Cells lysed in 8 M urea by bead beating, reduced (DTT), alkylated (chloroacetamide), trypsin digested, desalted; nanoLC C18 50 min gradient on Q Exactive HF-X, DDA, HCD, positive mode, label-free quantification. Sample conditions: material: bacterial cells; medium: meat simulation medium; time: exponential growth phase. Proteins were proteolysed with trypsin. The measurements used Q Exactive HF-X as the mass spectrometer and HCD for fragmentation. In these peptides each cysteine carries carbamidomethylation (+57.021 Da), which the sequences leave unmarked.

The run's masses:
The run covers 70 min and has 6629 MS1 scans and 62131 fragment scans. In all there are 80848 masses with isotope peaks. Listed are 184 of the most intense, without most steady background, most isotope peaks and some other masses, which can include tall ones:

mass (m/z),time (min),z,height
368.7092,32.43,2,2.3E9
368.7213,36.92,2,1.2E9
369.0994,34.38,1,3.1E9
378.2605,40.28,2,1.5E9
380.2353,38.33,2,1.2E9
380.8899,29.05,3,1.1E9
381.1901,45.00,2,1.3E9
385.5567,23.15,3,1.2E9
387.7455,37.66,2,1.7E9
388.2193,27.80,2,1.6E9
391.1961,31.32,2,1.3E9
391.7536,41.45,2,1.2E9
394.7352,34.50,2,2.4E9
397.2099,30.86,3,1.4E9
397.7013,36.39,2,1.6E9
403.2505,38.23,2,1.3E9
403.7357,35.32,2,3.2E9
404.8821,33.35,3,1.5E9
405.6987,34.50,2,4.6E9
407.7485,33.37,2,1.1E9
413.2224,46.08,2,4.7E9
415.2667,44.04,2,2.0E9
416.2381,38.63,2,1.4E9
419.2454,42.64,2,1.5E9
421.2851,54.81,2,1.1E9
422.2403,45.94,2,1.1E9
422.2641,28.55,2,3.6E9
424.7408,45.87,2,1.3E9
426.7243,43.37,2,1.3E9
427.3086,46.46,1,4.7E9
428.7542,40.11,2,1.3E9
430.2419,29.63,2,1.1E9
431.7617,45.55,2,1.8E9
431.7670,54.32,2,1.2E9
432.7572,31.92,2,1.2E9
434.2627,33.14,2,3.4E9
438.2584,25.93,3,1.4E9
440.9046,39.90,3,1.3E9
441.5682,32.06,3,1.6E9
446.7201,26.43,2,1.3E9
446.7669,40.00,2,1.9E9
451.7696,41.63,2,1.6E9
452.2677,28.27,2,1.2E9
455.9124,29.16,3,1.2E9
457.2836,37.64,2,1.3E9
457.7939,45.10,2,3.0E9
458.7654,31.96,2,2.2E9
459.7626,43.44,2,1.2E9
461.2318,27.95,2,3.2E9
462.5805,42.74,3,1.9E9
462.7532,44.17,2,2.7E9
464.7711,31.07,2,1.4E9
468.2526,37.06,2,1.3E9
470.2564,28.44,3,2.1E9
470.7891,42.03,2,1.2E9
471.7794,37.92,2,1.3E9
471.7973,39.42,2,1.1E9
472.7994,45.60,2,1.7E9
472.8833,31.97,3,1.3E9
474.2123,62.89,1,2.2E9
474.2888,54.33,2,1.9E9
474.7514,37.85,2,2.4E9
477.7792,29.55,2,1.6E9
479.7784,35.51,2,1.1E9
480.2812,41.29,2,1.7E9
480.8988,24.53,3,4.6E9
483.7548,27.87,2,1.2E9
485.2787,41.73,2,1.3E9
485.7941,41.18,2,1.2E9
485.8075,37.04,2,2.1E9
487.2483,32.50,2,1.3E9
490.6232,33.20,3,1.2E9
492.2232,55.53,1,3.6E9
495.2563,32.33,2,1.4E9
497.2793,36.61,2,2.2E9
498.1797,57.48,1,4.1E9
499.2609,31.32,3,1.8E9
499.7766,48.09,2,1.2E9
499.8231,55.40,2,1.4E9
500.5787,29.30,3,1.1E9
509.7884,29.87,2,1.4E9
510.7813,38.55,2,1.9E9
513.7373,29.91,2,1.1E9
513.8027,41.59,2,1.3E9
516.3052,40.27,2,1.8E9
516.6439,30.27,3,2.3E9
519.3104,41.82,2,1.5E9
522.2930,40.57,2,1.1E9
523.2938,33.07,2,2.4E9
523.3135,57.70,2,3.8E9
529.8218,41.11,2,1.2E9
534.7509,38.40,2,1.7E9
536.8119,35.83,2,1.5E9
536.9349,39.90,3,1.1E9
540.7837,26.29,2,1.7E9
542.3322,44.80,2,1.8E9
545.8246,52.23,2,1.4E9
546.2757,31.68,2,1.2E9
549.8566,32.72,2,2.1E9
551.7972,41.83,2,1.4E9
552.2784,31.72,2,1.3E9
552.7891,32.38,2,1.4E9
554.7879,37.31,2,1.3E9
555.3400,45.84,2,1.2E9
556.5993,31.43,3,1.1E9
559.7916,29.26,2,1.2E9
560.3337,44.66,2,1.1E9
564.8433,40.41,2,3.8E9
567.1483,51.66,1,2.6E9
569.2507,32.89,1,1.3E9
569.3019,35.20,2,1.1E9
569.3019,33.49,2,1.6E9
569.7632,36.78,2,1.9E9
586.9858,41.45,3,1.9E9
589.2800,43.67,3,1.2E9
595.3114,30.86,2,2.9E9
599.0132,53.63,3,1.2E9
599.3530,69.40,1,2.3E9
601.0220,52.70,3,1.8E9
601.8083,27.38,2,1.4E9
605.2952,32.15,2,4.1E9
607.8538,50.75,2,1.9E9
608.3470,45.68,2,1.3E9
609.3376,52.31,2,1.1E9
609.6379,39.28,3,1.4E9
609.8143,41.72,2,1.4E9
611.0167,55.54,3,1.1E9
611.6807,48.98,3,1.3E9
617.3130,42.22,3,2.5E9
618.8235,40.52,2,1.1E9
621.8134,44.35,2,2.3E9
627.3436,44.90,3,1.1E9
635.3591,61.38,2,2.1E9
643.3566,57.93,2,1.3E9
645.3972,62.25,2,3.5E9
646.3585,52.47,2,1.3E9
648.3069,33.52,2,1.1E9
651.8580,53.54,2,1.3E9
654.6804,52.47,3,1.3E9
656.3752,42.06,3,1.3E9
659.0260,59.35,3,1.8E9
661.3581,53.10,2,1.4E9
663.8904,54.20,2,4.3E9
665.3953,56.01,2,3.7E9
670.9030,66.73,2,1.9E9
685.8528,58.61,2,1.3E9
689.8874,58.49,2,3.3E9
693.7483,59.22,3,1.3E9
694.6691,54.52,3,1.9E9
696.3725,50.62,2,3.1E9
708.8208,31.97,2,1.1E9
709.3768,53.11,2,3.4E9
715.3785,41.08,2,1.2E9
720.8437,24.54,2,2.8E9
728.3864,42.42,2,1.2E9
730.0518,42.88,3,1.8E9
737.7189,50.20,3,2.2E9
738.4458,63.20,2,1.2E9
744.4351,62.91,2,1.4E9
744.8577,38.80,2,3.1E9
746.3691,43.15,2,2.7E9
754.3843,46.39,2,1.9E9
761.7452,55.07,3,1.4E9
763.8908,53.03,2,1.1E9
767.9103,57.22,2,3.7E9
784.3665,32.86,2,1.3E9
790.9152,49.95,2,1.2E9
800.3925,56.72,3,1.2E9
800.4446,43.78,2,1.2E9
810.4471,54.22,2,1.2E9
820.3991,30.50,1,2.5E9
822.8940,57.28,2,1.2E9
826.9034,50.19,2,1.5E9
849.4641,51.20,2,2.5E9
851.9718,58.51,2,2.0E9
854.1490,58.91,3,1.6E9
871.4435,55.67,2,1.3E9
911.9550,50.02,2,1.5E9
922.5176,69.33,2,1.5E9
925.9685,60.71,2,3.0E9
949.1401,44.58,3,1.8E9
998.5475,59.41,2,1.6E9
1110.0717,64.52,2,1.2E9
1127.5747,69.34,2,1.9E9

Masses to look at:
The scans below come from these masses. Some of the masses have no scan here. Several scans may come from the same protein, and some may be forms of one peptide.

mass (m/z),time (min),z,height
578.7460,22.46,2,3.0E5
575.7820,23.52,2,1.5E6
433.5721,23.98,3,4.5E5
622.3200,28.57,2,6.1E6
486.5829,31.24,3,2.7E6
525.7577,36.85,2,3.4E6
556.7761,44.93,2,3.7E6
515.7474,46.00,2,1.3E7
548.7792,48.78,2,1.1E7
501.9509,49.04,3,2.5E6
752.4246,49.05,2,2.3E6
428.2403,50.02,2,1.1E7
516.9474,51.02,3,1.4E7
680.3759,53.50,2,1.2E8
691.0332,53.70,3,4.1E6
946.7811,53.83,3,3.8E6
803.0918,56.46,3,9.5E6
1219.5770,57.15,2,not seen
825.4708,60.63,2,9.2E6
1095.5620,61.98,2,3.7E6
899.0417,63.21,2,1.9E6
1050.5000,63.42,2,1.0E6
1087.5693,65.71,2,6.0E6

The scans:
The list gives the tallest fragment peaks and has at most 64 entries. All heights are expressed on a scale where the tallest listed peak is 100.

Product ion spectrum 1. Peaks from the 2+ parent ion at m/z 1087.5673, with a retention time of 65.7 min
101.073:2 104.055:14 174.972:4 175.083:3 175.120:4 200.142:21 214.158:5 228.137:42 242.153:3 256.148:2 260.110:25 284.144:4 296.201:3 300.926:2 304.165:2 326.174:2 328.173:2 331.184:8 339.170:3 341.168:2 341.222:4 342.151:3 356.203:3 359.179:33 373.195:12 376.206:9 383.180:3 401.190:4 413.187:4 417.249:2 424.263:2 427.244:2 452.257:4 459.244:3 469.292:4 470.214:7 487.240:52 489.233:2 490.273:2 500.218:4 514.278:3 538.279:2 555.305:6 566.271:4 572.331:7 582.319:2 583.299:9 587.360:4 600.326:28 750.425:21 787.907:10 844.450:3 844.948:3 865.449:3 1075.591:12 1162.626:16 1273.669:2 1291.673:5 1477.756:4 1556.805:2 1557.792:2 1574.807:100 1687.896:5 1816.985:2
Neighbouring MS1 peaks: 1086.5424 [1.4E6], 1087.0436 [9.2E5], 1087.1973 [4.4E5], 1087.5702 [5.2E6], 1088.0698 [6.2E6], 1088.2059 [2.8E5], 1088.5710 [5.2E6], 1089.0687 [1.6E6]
Proposed sequence: NLMQIPWESPIDYGLLER [99%]
From: Iron chaperone (RAK27_13190, A0AAW9K781)
What each peak is:
Imm-Q 101.073
Imm-M 104.055
y1 175.120
a2 200.142
int. QI-CO 214.158
b2 228.137
int. QI 242.153
int. PW-CO 256.148
int. MQ 260.110
int. PW 284.144
y2 304.165
int. PID 326.174
a3 331.184
b3-H2O 341.168
b3-NH3 342.151
b3 359.179
int. LMQ 373.195
int. PWE 413.187
y3 417.249
a4 459.244
b4-NH3 470.214
b4 487.240
int. PWES 500.218
a5 572.331
b5-H2O 582.319
b5-NH3 583.299
y5 587.360
b5 600.326
y6 750.425
y13^2 787.907
y14^2 844.450
y14^2 isotope 844.948
y7 865.449
y9 1075.591
y10 1162.626
y11-H2O 1273.669
y11 1291.673
y12 1477.756
y13-H2O 1556.805
y13-NH3 1557.792
y13 1574.807
y14 1687.896

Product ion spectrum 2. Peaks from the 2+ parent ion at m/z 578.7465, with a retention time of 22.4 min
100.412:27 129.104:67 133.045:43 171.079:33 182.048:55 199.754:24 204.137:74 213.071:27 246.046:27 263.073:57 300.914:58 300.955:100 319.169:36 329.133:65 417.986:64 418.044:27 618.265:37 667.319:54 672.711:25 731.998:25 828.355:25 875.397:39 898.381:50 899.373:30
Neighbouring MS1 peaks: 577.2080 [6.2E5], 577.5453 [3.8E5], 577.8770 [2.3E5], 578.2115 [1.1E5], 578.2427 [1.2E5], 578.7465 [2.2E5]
Proposed sequence: no peptide assigned

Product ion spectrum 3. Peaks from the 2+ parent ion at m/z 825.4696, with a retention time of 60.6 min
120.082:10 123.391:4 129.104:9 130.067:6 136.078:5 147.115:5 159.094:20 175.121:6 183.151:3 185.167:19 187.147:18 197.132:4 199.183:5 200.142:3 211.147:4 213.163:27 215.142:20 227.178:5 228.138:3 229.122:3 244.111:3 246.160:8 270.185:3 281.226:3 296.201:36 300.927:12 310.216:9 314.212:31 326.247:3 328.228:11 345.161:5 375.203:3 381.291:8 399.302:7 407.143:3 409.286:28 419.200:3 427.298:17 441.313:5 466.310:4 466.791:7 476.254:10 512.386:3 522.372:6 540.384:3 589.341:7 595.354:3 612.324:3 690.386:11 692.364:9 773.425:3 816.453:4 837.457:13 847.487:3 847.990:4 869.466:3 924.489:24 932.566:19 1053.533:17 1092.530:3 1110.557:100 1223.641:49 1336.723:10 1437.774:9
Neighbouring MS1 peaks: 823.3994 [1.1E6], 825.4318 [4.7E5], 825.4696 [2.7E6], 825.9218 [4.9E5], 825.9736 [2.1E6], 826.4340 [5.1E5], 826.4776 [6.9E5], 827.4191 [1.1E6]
Proposed sequence: VLTILGESFTITEAR [99%]
From: NUDIX domain-containing protein (RAK27_01450, A0AAW9JYP2)
What each peak is:
Imm-F 120.082
y1 175.121
a2 185.167
int. LT-CO 187.147
int. LT-H2O 197.132
int. IL-CO 199.183
b2 213.163
int. LT 215.142
int. IL 227.178
y2 246.160
b3-H2O 296.201
int. LTI-H2O 310.216
b3 314.212
int. LTI 328.228
y3 375.203
a4 399.302
b4-H2O 409.286
b4 427.298
int. LTIL 441.313
y4 476.254
a5 512.386
b5-H2O 522.372
b5 540.384
y5 589.341
y11^2 612.324
y6 690.386
y7 837.457
y8 924.489
y9 1053.533
y10 1110.557
y11 1223.641
y12 1336.723
y13 1437.774

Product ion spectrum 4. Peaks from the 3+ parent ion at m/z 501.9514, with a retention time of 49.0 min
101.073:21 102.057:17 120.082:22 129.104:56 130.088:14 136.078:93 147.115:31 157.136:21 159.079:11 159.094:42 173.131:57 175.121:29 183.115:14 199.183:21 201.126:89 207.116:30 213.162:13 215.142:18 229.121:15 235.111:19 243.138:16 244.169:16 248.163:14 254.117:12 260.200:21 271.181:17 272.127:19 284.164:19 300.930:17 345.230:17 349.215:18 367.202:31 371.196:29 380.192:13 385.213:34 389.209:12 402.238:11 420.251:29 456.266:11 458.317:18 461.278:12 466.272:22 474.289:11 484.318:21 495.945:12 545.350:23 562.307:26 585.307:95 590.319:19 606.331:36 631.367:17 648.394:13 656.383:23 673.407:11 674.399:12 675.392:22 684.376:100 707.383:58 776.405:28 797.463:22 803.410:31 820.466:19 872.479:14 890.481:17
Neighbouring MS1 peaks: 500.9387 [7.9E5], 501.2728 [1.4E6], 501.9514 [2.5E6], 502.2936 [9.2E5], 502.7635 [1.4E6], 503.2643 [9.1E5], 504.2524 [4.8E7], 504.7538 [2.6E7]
Proposed sequence: ARVEEVLTWATTK [99%]
From: Iron chaperone (RAK27_13190, A0AAW9K781)
What each peak is:
Imm-E 102.057
y1-H2O 129.104
y1-NH3 130.088
y1 147.115
Imm-W 159.094
y2 248.163
y3 349.215
y4-H2O 402.238
y4 420.251
b4 456.266
precursor-H2O^3 495.945
b5 585.307
y5 606.331
a6 656.383
b6 684.376
y6 707.383
b7 797.463
y7 820.466

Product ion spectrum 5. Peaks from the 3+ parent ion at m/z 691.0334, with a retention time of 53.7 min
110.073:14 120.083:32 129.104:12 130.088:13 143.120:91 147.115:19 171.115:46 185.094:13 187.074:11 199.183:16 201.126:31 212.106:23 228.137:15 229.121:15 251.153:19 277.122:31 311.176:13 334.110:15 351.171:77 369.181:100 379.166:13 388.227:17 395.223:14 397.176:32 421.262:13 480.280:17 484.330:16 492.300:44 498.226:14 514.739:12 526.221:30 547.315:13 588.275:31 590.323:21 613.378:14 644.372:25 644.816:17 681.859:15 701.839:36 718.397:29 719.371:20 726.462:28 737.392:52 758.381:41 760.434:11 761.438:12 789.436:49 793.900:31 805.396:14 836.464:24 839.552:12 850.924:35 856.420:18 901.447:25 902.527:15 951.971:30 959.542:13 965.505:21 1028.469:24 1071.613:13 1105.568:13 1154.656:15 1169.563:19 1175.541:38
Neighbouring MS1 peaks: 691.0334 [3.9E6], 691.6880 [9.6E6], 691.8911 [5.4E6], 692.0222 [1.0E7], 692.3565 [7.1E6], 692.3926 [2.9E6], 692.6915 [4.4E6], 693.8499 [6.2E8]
Proposed sequence: HLAVAPEALGM[+15.9949]EVFSDQIK [99%]
From: Iron chaperone (RAK27_13190, A0AAW9K781)
What each peak is:
Imm-H 110.073
Imm-F 120.083
y1-H2O 129.104
y1-NH3 130.088
y1 147.115
b2 251.153
int. GM[+15.9949]E 334.110
int. APEA 369.181
b8^2 395.223
b4 421.262
b10^2 480.280
b5 492.300
y5 590.323
b7 718.397
y6 737.392
a8 761.438
b8 789.436
y7 836.464
b9 902.527
b10 959.542
y8 965.505
y10-CH4SO 1105.568
y10 1169.563
Likely also present: EVGEEIIEPLVR (2+, m/z 691.89): b2 229.121, y4 484.330, y5 613.378, y6 726.462, y10 1154.656

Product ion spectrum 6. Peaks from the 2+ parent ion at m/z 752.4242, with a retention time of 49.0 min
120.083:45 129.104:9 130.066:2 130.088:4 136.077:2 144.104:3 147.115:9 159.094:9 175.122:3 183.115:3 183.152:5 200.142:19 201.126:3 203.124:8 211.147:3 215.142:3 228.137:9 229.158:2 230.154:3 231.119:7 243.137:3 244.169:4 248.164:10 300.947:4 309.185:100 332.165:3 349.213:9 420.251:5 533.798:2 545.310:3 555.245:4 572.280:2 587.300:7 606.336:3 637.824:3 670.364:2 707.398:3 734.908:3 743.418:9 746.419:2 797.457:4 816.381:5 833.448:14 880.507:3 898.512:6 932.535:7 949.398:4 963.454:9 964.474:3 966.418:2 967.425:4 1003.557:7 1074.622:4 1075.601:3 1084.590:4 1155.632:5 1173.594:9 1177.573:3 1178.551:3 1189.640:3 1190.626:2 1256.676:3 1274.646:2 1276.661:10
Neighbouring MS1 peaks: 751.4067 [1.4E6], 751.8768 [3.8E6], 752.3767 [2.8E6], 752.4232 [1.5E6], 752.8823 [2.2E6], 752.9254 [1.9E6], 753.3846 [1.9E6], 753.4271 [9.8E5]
The same neutral mass as scan 4, in a different charge state and at about the same time. Shared peaks include scan 4's b7, y1, y2, y3, y4 and y5.
Proposed sequence: ARVEEVLTWATTK [99%]
From: Iron chaperone (RAK27_13190, A0AAW9K781)
What each peak is:
y1-H2O 129.104
y1-NH3 130.088
y1 147.115
Imm-W 159.094
y2-H2O 230.154
y2 248.164
y3 349.213
y4 420.251
b9-H2O^2 533.798
y5 606.336
b12-H2O^2 670.364
precursor-H2O^2 743.418
b7 797.457
b8-H2O 880.507
b8 898.512
b9 1084.590
b10 1155.632
b11 1256.676
Likely also present: NLSDAAVSTVEIER (2+, m/z 752.40): y1 175.122, b2 228.137, y6 746.419, y7 833.448, y9 1003.557, y12 1276.661

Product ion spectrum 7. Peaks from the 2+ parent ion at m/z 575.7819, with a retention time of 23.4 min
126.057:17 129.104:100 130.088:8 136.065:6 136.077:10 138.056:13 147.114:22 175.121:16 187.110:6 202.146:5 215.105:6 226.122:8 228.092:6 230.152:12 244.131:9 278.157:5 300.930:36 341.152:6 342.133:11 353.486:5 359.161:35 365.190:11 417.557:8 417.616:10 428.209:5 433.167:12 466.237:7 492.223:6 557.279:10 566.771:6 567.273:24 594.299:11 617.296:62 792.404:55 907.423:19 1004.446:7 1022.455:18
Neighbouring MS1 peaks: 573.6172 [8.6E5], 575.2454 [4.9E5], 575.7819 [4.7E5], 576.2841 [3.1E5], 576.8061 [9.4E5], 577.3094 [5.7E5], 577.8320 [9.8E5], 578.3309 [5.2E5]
Proposed sequence: KDDPTGATSMK [99%]
From: Dihydroorotate dehydrogenase B (NAD(+)), electron transfer subunit (pyrK, A0AAW9K6H8)
What each peak is:
y1-H2O 129.104
y1-NH3 130.088
y1 147.114
b2-H2O 226.122
b2 244.131
y2 278.157
b3-H2O 341.152
b3-NH3 342.133
b3 359.161
y3 365.190
y4 466.237
precursor-H2O^2 566.771
precursor-NH3^2 567.273
y6 594.299
y8 792.404
y9 907.423
b10 1004.446
y10 1022.455

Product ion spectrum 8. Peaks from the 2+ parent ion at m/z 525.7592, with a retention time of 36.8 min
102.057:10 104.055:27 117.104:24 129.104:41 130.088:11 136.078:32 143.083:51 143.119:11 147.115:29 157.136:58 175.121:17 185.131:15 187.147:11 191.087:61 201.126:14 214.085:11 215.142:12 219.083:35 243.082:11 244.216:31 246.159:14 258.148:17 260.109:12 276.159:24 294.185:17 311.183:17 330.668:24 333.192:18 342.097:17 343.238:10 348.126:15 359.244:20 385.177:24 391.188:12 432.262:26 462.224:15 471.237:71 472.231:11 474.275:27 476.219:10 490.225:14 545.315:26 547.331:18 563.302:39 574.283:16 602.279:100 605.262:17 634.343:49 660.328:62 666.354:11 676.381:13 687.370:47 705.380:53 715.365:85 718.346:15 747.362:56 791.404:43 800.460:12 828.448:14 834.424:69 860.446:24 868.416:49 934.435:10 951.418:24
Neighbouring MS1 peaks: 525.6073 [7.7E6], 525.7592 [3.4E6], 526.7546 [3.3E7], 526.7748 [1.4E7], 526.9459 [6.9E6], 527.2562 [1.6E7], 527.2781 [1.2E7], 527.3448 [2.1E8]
Proposed sequence: VCDEGPVFK [85%]
From: Dihydroorotate dehydrogenase B (NAD(+)), electron transfer subunit (pyrK, A0AAW9K6H8)
What each peak is:
Imm-E 102.057
y1-H2O 129.104
y1-NH3 130.088
y1 147.115
b2 260.109
y2 294.185
y8^2 476.219
y5 547.331
y6 676.381
y7 791.404
Likely also present: RGQEMIISPTADEK (3+, m/z 525.61): y2 276.159, y3 391.188, y4 462.224, b4 471.237, b5 602.279, y6 660.328, b6 715.365, y7 747.362, b7 828.448, y8 860.446

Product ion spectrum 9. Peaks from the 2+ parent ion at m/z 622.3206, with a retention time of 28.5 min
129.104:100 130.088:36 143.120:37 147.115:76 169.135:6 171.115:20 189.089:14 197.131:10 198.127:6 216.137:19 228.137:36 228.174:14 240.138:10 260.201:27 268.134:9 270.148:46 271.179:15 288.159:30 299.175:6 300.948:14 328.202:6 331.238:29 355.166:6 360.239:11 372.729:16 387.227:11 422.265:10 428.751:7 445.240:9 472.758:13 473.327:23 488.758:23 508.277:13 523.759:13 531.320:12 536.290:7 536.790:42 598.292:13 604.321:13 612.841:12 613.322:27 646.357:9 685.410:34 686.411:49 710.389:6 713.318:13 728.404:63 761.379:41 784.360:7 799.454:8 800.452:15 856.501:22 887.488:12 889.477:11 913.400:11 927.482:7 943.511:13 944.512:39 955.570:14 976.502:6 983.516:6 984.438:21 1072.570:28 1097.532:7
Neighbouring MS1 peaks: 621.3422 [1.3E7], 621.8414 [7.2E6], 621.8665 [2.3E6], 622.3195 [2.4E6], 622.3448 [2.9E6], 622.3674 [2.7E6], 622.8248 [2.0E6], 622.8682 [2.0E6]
Proposed sequence: no confident match

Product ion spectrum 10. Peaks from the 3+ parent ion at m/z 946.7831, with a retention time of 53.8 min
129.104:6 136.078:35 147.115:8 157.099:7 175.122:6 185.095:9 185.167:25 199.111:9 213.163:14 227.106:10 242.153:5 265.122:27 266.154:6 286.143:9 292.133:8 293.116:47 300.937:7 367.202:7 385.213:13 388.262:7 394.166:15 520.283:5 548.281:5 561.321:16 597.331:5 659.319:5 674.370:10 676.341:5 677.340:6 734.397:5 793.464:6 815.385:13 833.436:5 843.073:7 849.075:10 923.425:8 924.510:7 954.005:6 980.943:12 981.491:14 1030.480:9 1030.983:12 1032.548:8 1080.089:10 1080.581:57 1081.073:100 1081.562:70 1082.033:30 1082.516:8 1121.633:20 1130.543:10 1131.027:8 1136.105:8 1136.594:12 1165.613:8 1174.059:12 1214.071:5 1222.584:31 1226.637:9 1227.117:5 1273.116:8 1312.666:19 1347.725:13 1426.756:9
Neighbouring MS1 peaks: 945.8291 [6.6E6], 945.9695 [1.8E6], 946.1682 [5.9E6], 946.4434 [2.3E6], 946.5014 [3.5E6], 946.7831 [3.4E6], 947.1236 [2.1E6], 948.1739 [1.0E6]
Proposed sequence: YETPSVTVDNVMFCYNREEDQLK with an M+1 precursor [90%]
From: NUDIX domain-containing protein (RAK27_01450, A0AAW9JYP2)
What each peak is:
y1-H2O 129.104
Imm-Y 136.078
y1 147.115
a2 265.122
int. TPS 286.143
b2 293.116
int. TPSV 385.213
y3 388.262
b3 394.166
b6-H2O 659.319
y20^3 815.385
y21^3 849.075
y14^2 923.425
y15^2 980.943
y16^2 1030.480
y16^2 isotope 1030.983
y18^2 1130.543
y19^2 1174.059
y20-NH3^2 1214.071
y20^2 1222.584
y21^2 1273.116

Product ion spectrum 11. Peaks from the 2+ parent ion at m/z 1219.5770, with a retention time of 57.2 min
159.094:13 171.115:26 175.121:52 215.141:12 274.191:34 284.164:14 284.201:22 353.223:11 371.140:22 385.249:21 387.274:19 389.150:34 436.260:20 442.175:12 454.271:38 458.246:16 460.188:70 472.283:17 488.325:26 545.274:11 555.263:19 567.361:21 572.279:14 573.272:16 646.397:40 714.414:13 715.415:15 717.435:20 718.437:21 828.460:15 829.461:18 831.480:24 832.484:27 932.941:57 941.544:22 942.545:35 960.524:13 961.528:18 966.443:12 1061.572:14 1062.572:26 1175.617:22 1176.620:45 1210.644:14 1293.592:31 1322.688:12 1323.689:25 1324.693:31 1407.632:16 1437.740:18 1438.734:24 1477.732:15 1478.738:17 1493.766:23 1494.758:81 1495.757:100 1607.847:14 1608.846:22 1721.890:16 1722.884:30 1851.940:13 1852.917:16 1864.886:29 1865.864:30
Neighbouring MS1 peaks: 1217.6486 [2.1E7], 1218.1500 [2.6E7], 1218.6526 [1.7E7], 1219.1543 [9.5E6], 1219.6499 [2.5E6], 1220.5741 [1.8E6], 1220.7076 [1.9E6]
Proposed sequence: DSWALPGGFVNPTESTNESCLR with an M+1 precursor [90%]
From: NUDIX domain-containing protein (RAK27_01450, A0AAW9JYP2)
What each peak is:
Imm-W 159.094
y1 175.121
b3-H2O 371.140
b3 389.150
b4-H2O 442.175
int. SWAL 458.246
b4 460.188
b5-H2O 555.263
b5 573.272
y17^2 932.941
y8 966.443
y11 1293.592
y12 1407.632
y17 1864.886

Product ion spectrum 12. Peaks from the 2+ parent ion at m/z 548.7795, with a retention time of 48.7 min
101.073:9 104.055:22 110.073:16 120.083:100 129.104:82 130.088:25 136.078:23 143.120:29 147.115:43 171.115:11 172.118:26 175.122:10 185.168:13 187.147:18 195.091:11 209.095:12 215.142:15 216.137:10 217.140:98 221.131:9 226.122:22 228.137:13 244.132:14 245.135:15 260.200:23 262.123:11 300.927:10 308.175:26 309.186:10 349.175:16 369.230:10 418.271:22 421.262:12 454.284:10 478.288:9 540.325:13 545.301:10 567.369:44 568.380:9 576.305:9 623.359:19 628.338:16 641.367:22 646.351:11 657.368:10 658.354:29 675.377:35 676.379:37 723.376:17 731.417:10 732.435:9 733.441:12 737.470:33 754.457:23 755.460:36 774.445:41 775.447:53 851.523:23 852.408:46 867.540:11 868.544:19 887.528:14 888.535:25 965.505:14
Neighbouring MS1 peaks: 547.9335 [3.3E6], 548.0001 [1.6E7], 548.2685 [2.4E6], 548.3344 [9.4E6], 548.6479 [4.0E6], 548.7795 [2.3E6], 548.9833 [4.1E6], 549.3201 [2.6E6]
Proposed sequence: MIEFNISDK [99%]
From: Iron chaperone (RAK27_13190, A0AAW9K781)
What each peak is:
Imm-M 104.055
Imm-F 120.083
y1-H2O 129.104
y1-NH3 130.088
y1 147.115
a2 217.140
y2-H2O 244.132
b2 245.135
y3 349.175
y5 576.305
y6 723.376
y8 965.505
Likely also present: SKGPVATLLVQEGTLK (3+, m/z 547.67): b2 216.137, y2 260.200, y4 418.271, b6 540.325, b7 641.367, y6 675.377, b8 754.457, y7 774.445, b9 867.540, y8 887.528

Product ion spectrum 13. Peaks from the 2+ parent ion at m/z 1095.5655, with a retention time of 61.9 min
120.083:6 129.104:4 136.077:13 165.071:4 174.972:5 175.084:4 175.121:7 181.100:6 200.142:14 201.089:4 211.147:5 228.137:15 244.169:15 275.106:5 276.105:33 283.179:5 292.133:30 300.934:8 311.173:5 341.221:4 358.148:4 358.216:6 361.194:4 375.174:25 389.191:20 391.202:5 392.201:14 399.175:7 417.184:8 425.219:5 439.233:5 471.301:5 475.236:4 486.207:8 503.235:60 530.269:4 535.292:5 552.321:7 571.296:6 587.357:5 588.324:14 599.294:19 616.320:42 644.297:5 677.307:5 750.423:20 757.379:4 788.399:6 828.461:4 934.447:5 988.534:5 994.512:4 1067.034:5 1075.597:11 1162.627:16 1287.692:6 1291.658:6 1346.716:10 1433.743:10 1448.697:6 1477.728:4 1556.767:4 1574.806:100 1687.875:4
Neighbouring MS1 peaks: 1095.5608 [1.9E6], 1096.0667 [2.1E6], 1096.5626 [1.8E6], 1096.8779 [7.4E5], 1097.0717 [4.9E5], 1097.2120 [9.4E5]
Relative to scan 1, the neutral mass is about 16.00 Da heavier. Shared peaks include that scan's y1, y5, y6, y9, y10, y11, y13 and y14. Moved by the same mass: that scan's b3 to 375.174, b4 to 503.235, b5 to 616.320.
Proposed sequence: NLM[+15.9949]QIPWESPIDYGLLER [99%]
From: Iron chaperone (RAK27_13190, A0AAW9K781)
What each peak is:
Imm-Y 136.077
y1 175.121
a2 200.142
int. IP 211.147
b2 228.137
int. M[+15.9949]Q 276.105
b3-CH4SO 311.173
b3-NH3 358.148
b3 375.174
int. LM[+15.9949]Q 389.191
b4-CH4SO 439.233
a4 475.236
b4-NH3 486.207
b4 503.235
b5-CH4SO 552.321
y5 587.357
a5 588.324
b5-NH3 599.294
b5 616.320
y6 750.423
y9 1075.597
y10 1162.627
y11 1291.658
y13 1574.806
y14 1687.875

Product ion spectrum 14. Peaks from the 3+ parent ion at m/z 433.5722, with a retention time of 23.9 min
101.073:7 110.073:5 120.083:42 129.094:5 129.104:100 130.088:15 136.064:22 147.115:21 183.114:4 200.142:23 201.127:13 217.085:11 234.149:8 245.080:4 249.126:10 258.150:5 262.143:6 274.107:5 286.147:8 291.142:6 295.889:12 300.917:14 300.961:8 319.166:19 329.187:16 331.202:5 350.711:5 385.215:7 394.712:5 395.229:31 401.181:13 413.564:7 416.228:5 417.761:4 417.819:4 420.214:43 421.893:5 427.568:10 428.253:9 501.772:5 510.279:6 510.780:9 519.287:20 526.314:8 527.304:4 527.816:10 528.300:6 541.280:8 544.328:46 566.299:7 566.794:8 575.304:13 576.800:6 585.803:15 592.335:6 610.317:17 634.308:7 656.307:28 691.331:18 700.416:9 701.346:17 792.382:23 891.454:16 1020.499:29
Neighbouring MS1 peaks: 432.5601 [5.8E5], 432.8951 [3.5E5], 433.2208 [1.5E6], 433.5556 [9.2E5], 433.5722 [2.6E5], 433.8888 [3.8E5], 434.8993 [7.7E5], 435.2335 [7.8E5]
Proposed sequence: DERPTGVGRPSK [99%]
From: NUDIX domain-containing protein (RAK27_01450, A0AAW9JYP2)
What each peak is:
y1-H2O 129.104
y1-NH3 130.088
y1 147.115
a2 217.085
y2 234.149
b2 245.080
int. TGV 258.150
b5-H2O^2 291.142
y3 331.202
y7^2 350.711
y11^3 395.229
b3 401.181
precursor-H2O^3 427.568
y5-H2O 526.314
y5-NH3 527.304
y10^2 527.816
y5 544.328
b11^2 576.800
y11^2 592.335
b6 656.307
y7 700.416

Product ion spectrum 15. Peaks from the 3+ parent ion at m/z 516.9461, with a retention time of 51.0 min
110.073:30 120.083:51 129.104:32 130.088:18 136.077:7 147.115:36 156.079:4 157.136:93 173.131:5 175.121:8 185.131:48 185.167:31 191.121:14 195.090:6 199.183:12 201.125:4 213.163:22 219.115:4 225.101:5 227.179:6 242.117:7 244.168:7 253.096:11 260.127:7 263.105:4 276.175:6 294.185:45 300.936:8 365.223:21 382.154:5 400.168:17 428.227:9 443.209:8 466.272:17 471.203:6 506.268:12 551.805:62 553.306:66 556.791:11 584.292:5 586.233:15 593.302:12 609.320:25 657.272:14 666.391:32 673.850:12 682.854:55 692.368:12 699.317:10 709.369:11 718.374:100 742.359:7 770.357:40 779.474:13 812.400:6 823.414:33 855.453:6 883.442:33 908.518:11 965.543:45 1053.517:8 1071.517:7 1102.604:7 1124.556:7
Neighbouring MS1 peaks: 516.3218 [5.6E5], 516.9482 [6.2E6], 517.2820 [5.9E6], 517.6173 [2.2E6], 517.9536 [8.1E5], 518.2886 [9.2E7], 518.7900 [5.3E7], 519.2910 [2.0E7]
Proposed sequence: LAFDHGEIISTAFK [99%]
From: NUDIX domain-containing protein (RAK27_01450, A0AAW9JYP2)
What each peak is:
Imm-H 110.073
Imm-F 120.083
y1-H2O 129.104
y1-NH3 130.088
y1 147.115
a2 157.136
int. IS-CO 173.131
b2 185.131
int. AF-CO 191.121
int. HG 195.090
int. II-CO 199.183
int. IS 201.125
int. AF 219.115
int. DH-CO 225.101
int. II 227.179
int. STA-H2O 242.117
int. DH 253.096
int. STA 260.127
int. FD 263.105
y2-H2O 276.175
y2 294.185
y3 365.223
int. FDH 400.168
y4 466.272
int. AFDH 471.203
y10^2 551.805
y5 553.306
b5 584.292
y11^2 609.320
y6 666.391
y12-H2O^2 673.850
y12^2 682.854
y13-H2O^2 709.369
y13^2 718.374
a7 742.359
b7 770.357
y7 779.474
a8 855.453
b8 883.442
y8 908.518
y9 965.543
y10 1102.604

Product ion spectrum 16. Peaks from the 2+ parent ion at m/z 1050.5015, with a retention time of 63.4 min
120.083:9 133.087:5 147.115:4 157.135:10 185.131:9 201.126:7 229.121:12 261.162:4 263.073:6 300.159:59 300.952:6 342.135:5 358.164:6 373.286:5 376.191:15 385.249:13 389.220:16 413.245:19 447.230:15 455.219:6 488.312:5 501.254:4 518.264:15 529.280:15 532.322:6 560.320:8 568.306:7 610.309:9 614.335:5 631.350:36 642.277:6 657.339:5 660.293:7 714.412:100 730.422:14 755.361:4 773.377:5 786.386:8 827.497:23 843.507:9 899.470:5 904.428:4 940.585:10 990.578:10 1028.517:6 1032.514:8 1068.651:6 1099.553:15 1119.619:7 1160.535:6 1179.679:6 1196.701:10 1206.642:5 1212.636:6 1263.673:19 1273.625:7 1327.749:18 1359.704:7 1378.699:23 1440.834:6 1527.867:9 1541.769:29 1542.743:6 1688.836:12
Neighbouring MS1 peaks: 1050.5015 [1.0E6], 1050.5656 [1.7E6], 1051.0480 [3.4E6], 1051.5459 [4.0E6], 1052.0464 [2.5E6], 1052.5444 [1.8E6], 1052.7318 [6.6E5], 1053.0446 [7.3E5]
Proposed sequence: M[+15.9949]DTFTEFIAEIEQPEQR [90%]
From: Iron chaperone (RAK27_13190, A0AAW9K781)
What each peak is:
Imm-F 120.083
b2 263.073
y4 529.280
y5 657.339
y6 786.386
y7 899.470
y8 1028.517
y9 1099.553
y10 1212.636
y11 1359.704

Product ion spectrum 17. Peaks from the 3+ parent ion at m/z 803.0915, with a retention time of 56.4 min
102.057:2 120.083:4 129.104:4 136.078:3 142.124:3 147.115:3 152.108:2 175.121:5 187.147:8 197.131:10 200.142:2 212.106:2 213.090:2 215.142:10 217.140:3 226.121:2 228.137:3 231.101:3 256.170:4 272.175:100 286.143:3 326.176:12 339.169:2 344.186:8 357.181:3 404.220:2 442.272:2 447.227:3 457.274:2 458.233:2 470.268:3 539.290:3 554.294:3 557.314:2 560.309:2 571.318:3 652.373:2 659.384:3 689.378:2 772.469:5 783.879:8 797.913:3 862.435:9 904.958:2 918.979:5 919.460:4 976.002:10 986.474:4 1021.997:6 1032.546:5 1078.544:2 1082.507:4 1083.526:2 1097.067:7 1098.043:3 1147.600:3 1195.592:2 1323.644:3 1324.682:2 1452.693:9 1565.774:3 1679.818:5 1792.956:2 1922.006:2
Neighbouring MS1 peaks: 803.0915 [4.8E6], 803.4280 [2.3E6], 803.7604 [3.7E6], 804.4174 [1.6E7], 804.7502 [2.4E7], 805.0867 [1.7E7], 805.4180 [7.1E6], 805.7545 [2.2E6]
Proposed sequence: LTELNIEQLYTFSTPNRDPR [90%]
From: NUDIX domain-containing protein (RAK27_01450, A0AAW9JYP2)
What each peak is:
Imm-E 102.057
Imm-F 120.083
Imm-Y 136.078
y1 175.121
a2 187.147
b2-H2O 197.131
int. LN-CO 200.142
int. PN 212.106
int. DP 213.090
b2 215.142
int. LN 228.137
int. TE 231.101
y2 272.175
int. STP 286.143
b3-H2O 326.176
int. ELN-H2O 339.169
b3 344.186
int. ELN 357.181
b4 457.274
int. TELN 458.233
int. ELNI 470.268
b5-NH3 554.294
b5 571.318
y13^2 797.913
y14^2 862.435
y15^2 918.979
y16^2 976.002
y17^2 1032.546
y18^2 1097.067
y19^2 1147.600

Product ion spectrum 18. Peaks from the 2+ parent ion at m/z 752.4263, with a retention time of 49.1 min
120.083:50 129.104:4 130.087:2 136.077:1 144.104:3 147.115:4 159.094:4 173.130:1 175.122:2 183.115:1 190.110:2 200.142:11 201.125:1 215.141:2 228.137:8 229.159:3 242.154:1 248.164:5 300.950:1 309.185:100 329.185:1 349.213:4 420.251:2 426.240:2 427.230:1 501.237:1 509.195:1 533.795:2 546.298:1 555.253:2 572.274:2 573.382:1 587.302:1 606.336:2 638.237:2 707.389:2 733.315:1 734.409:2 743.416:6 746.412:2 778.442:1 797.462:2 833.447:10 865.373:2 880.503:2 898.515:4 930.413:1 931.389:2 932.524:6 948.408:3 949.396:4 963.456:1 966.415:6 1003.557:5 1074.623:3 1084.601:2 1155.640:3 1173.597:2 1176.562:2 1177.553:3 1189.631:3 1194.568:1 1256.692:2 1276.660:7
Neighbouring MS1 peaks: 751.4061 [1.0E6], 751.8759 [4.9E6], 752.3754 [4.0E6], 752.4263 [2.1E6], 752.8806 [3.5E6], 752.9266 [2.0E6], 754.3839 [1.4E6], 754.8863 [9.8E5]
The same precursor as scan 6 and at about the same time. The peaks in common include scan 6's b9, b10, b11, y1, y2, y3, y4 and y5.
Proposed sequence: ARVEEVLTWATTK [90%]
From: Iron chaperone (RAK27_13190, A0AAW9K781)
What each peak is:
y1-H2O 129.104
y1-NH3 130.087
y1 147.115
Imm-W 159.094
y2 248.164
y3 349.213
y4 420.251
b9-H2O^2 533.795
y5 606.336
y6 707.389
precursor-H2O^2 743.416
b7 797.462
b8-H2O 880.503
b8 898.515
b9 1084.601
b10 1155.640
b11 1256.692
Likely also present: NLSDAAVSTVEIER (2+, m/z 752.40): y1 175.122, b2 228.137, b5 501.237, y4 546.298, b6 572.274, y6 746.412, y7 833.447, y8 932.524, y9 1003.557, y12 1276.660

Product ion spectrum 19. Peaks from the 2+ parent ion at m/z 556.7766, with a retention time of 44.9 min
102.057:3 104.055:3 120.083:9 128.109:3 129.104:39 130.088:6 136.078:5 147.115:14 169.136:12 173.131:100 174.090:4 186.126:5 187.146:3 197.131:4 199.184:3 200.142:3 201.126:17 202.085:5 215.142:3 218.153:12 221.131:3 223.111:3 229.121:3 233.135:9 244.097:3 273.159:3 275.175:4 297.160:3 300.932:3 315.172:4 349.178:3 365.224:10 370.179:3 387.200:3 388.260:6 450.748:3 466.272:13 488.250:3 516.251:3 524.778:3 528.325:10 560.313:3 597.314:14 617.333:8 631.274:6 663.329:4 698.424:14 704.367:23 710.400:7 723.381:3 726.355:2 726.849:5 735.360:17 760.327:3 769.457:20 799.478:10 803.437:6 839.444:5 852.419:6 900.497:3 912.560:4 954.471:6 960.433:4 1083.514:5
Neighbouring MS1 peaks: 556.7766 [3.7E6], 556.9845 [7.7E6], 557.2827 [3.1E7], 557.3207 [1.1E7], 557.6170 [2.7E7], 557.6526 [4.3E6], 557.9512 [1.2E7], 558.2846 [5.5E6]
Compared with scan 12, this peptide measures about 15.99 Da heavier. Recurring here: that scan's y1, y3 and y6.
Proposed sequence: M[+15.9949]IEFNISDK [90%]
From: Iron chaperone (RAK27_13190, A0AAW9K781)
What each peak is:
Imm-M 104.055
Imm-F 120.083
y1-NH3 130.088
y1 147.115
a2 233.135
y3 349.178
y6 723.381
y7 852.419

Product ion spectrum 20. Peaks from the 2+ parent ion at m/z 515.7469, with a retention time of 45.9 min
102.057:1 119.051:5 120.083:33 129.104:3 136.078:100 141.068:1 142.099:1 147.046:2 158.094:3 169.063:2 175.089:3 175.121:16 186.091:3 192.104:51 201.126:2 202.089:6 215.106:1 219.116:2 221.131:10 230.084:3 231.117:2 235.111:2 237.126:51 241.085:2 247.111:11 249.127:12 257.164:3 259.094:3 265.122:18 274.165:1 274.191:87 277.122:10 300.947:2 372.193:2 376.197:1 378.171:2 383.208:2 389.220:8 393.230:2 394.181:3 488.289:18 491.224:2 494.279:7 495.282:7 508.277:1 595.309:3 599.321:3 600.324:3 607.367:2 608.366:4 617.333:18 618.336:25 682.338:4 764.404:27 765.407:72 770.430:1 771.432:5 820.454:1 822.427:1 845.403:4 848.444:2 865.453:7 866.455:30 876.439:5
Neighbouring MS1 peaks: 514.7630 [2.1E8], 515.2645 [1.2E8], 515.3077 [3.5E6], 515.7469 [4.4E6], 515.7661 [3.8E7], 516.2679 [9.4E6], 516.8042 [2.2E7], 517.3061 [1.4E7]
Proposed sequence: ANYSSFWR [99%]
From: Iron chaperone (RAK27_13190, A0AAW9K781)
What each peak is:
Imm-F 120.083
Imm-Y 136.078
a2 158.094
b2-NH3 169.063
y1 175.121
b2 186.091
y3 508.277
y4 595.309
y5 682.338
y6 845.403
Likely also present: YTFEVDVR (2+, m/z 514.76): b2 265.122, y2 274.191, y3 389.220, y4 488.289, y5 617.333, y6 764.404, y7 865.453

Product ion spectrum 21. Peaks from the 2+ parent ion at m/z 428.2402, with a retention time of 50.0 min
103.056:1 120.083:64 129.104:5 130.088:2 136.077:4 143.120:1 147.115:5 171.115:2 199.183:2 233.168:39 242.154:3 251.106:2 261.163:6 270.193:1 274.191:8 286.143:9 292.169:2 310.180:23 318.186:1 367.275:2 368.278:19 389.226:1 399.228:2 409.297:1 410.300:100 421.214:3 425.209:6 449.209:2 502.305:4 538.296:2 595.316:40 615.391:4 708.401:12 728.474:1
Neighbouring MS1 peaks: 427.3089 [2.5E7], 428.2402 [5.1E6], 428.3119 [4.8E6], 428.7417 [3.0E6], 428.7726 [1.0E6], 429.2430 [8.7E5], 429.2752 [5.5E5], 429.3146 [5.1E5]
Proposed sequence: FLGLDYK [99%]
From: NUDIX domain-containing protein (RAK27_01450, A0AAW9JYP2)
What each peak is:
Imm-F 120.083
y1-H2O 129.104
y1-NH3 130.088
Imm-Y 136.077
int. LG-CO 143.120
y1 147.115
int. LG 171.115
a2 233.168
b2 261.163
int. GLD 286.143
y2-H2O 292.169
y2 310.180
b3 318.186
int. LGLD 399.228
y3 425.209
int. GLDY 449.209
y4 538.296
y5 595.316
y6 708.401
Likely also present: GALLLDVR (2+, m/z 428.77): b3 242.154, y2 274.191, y4 502.305, y5 615.391, y6 728.474

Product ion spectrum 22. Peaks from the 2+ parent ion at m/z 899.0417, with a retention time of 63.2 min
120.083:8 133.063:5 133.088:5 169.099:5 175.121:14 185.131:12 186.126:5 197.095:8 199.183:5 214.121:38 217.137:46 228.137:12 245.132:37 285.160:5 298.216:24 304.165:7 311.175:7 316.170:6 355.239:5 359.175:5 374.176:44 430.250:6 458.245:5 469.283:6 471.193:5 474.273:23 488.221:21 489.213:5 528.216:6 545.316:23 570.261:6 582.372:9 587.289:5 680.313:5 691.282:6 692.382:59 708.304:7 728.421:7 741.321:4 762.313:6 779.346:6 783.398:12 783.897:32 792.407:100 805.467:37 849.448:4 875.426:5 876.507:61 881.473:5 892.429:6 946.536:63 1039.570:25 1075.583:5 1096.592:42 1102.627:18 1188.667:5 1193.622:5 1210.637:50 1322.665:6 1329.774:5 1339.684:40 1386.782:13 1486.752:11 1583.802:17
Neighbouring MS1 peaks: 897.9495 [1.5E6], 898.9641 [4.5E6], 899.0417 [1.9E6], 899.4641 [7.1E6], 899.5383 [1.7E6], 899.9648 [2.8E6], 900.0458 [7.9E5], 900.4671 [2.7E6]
Proposed sequence: ALIIGGGIGVPPLYELSK [90%]
From: Dihydroorotate dehydrogenase B (NAD(+)), electron transfer subunit (pyrK, A0AAW9K6H8)
What each peak is:
b2 185.131
b3 298.216
b7 582.372
y8 946.536
y10 1102.627
y14 1386.782

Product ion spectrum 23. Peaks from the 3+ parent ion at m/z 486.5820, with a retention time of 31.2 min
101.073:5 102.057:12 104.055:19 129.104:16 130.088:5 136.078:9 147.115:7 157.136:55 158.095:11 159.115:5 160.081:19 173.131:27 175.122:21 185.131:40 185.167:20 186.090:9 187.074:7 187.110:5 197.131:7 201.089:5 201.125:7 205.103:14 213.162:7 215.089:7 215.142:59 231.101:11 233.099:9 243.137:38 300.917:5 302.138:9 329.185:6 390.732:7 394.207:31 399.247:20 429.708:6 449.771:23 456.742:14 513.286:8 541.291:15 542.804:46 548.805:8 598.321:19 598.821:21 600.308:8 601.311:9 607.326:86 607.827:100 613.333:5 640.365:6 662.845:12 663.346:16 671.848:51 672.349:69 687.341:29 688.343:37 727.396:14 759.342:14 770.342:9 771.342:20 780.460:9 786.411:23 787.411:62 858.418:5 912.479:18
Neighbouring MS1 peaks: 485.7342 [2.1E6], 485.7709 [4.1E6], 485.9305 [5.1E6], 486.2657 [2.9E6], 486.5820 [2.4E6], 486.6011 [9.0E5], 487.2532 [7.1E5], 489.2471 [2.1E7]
Proposed sequence: unknown

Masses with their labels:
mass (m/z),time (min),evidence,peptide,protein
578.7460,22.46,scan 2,no label,-
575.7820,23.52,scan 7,KDDPTGATSMK,pyrK
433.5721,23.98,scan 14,DERPTGVGRPSK,NUDIX domain-containing protein (A0AAW9JYP2)
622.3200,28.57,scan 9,no label,-
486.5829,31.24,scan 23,no label,-
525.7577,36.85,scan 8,VCDEGPVFK,pyrK
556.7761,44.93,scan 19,M[+15.9949]IEFNISDK,Iron chaperone (A0AAW9K781)
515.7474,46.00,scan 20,ANYSSFWR,Iron chaperone (A0AAW9K781)
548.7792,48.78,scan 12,MIEFNISDK,Iron chaperone (A0AAW9K781)
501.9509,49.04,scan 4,ARVEEVLTWATTK,Iron chaperone (A0AAW9K781)
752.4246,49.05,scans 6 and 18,ARVEEVLTWATTK,Iron chaperone (A0AAW9K781)
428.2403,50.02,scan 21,FLGLDYK,NUDIX domain-containing protein (A0AAW9JYP2)
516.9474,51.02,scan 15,LAFDHGEIISTAFK,NUDIX domain-containing protein (A0AAW9JYP2)
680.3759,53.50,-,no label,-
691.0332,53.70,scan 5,HLAVAPEALGM[+15.9949]EVFSDQIK,Iron chaperone (A0AAW9K781)
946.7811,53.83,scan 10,YETPSVTVDNVMFCYNREEDQLK with an M+1 precursor,NUDIX domain-containing protein (A0AAW9JYP2)
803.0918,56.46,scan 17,LTELNIEQLYTFSTPNRDPR,NUDIX domain-containing protein (A0AAW9JYP2)
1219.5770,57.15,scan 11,DSWALPGGFVNPTESTNESCLR with an M+1 precursor,NUDIX domain-containing protein (A0AAW9JYP2)
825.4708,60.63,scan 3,VLTILGESFTITEAR,NUDIX domain-containing protein (A0AAW9JYP2)
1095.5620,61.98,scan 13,NLM[+15.9949]QIPWESPIDYGLLER,Iron chaperone (A0AAW9K781)
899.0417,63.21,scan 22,ALIIGGGIGVPPLYELSK,pyrK
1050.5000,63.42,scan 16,M[+15.9949]DTFTEFIAEIEQPEQR,Iron chaperone (A0AAW9K781)
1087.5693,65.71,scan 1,NLMQIPWESPIDYGLLER,Iron chaperone (A0AAW9K781)

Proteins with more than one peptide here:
- Scans 1, 4, 5, 6, 12, 13, 16, 18, 19 and 20: 6 peptides of Iron chaperone (RAK27_13190, A0AAW9K781). These scans cover residues 1-30, 61-79 and 88-122 of its 123 residues.
- Scans 3, 10, 11, 14, 15, 17 and 21: 7 peptides of NUDIX domain-containing protein (RAK27_01450, A0AAW9JYP2). These scans cover residues 34-56, 69-90, 100-119, 183-196, 208-222, 228-234 and 253-264 of its 274 residues.
- Scans 7, 8 and 22: 3 peptides of Dihydroorotate dehydrogenase B (NAD(+)), electron transfer subunit (pyrK, A0AAW9K6H8). These scans cover residues 109-126 and 234-253 of its 259 residues.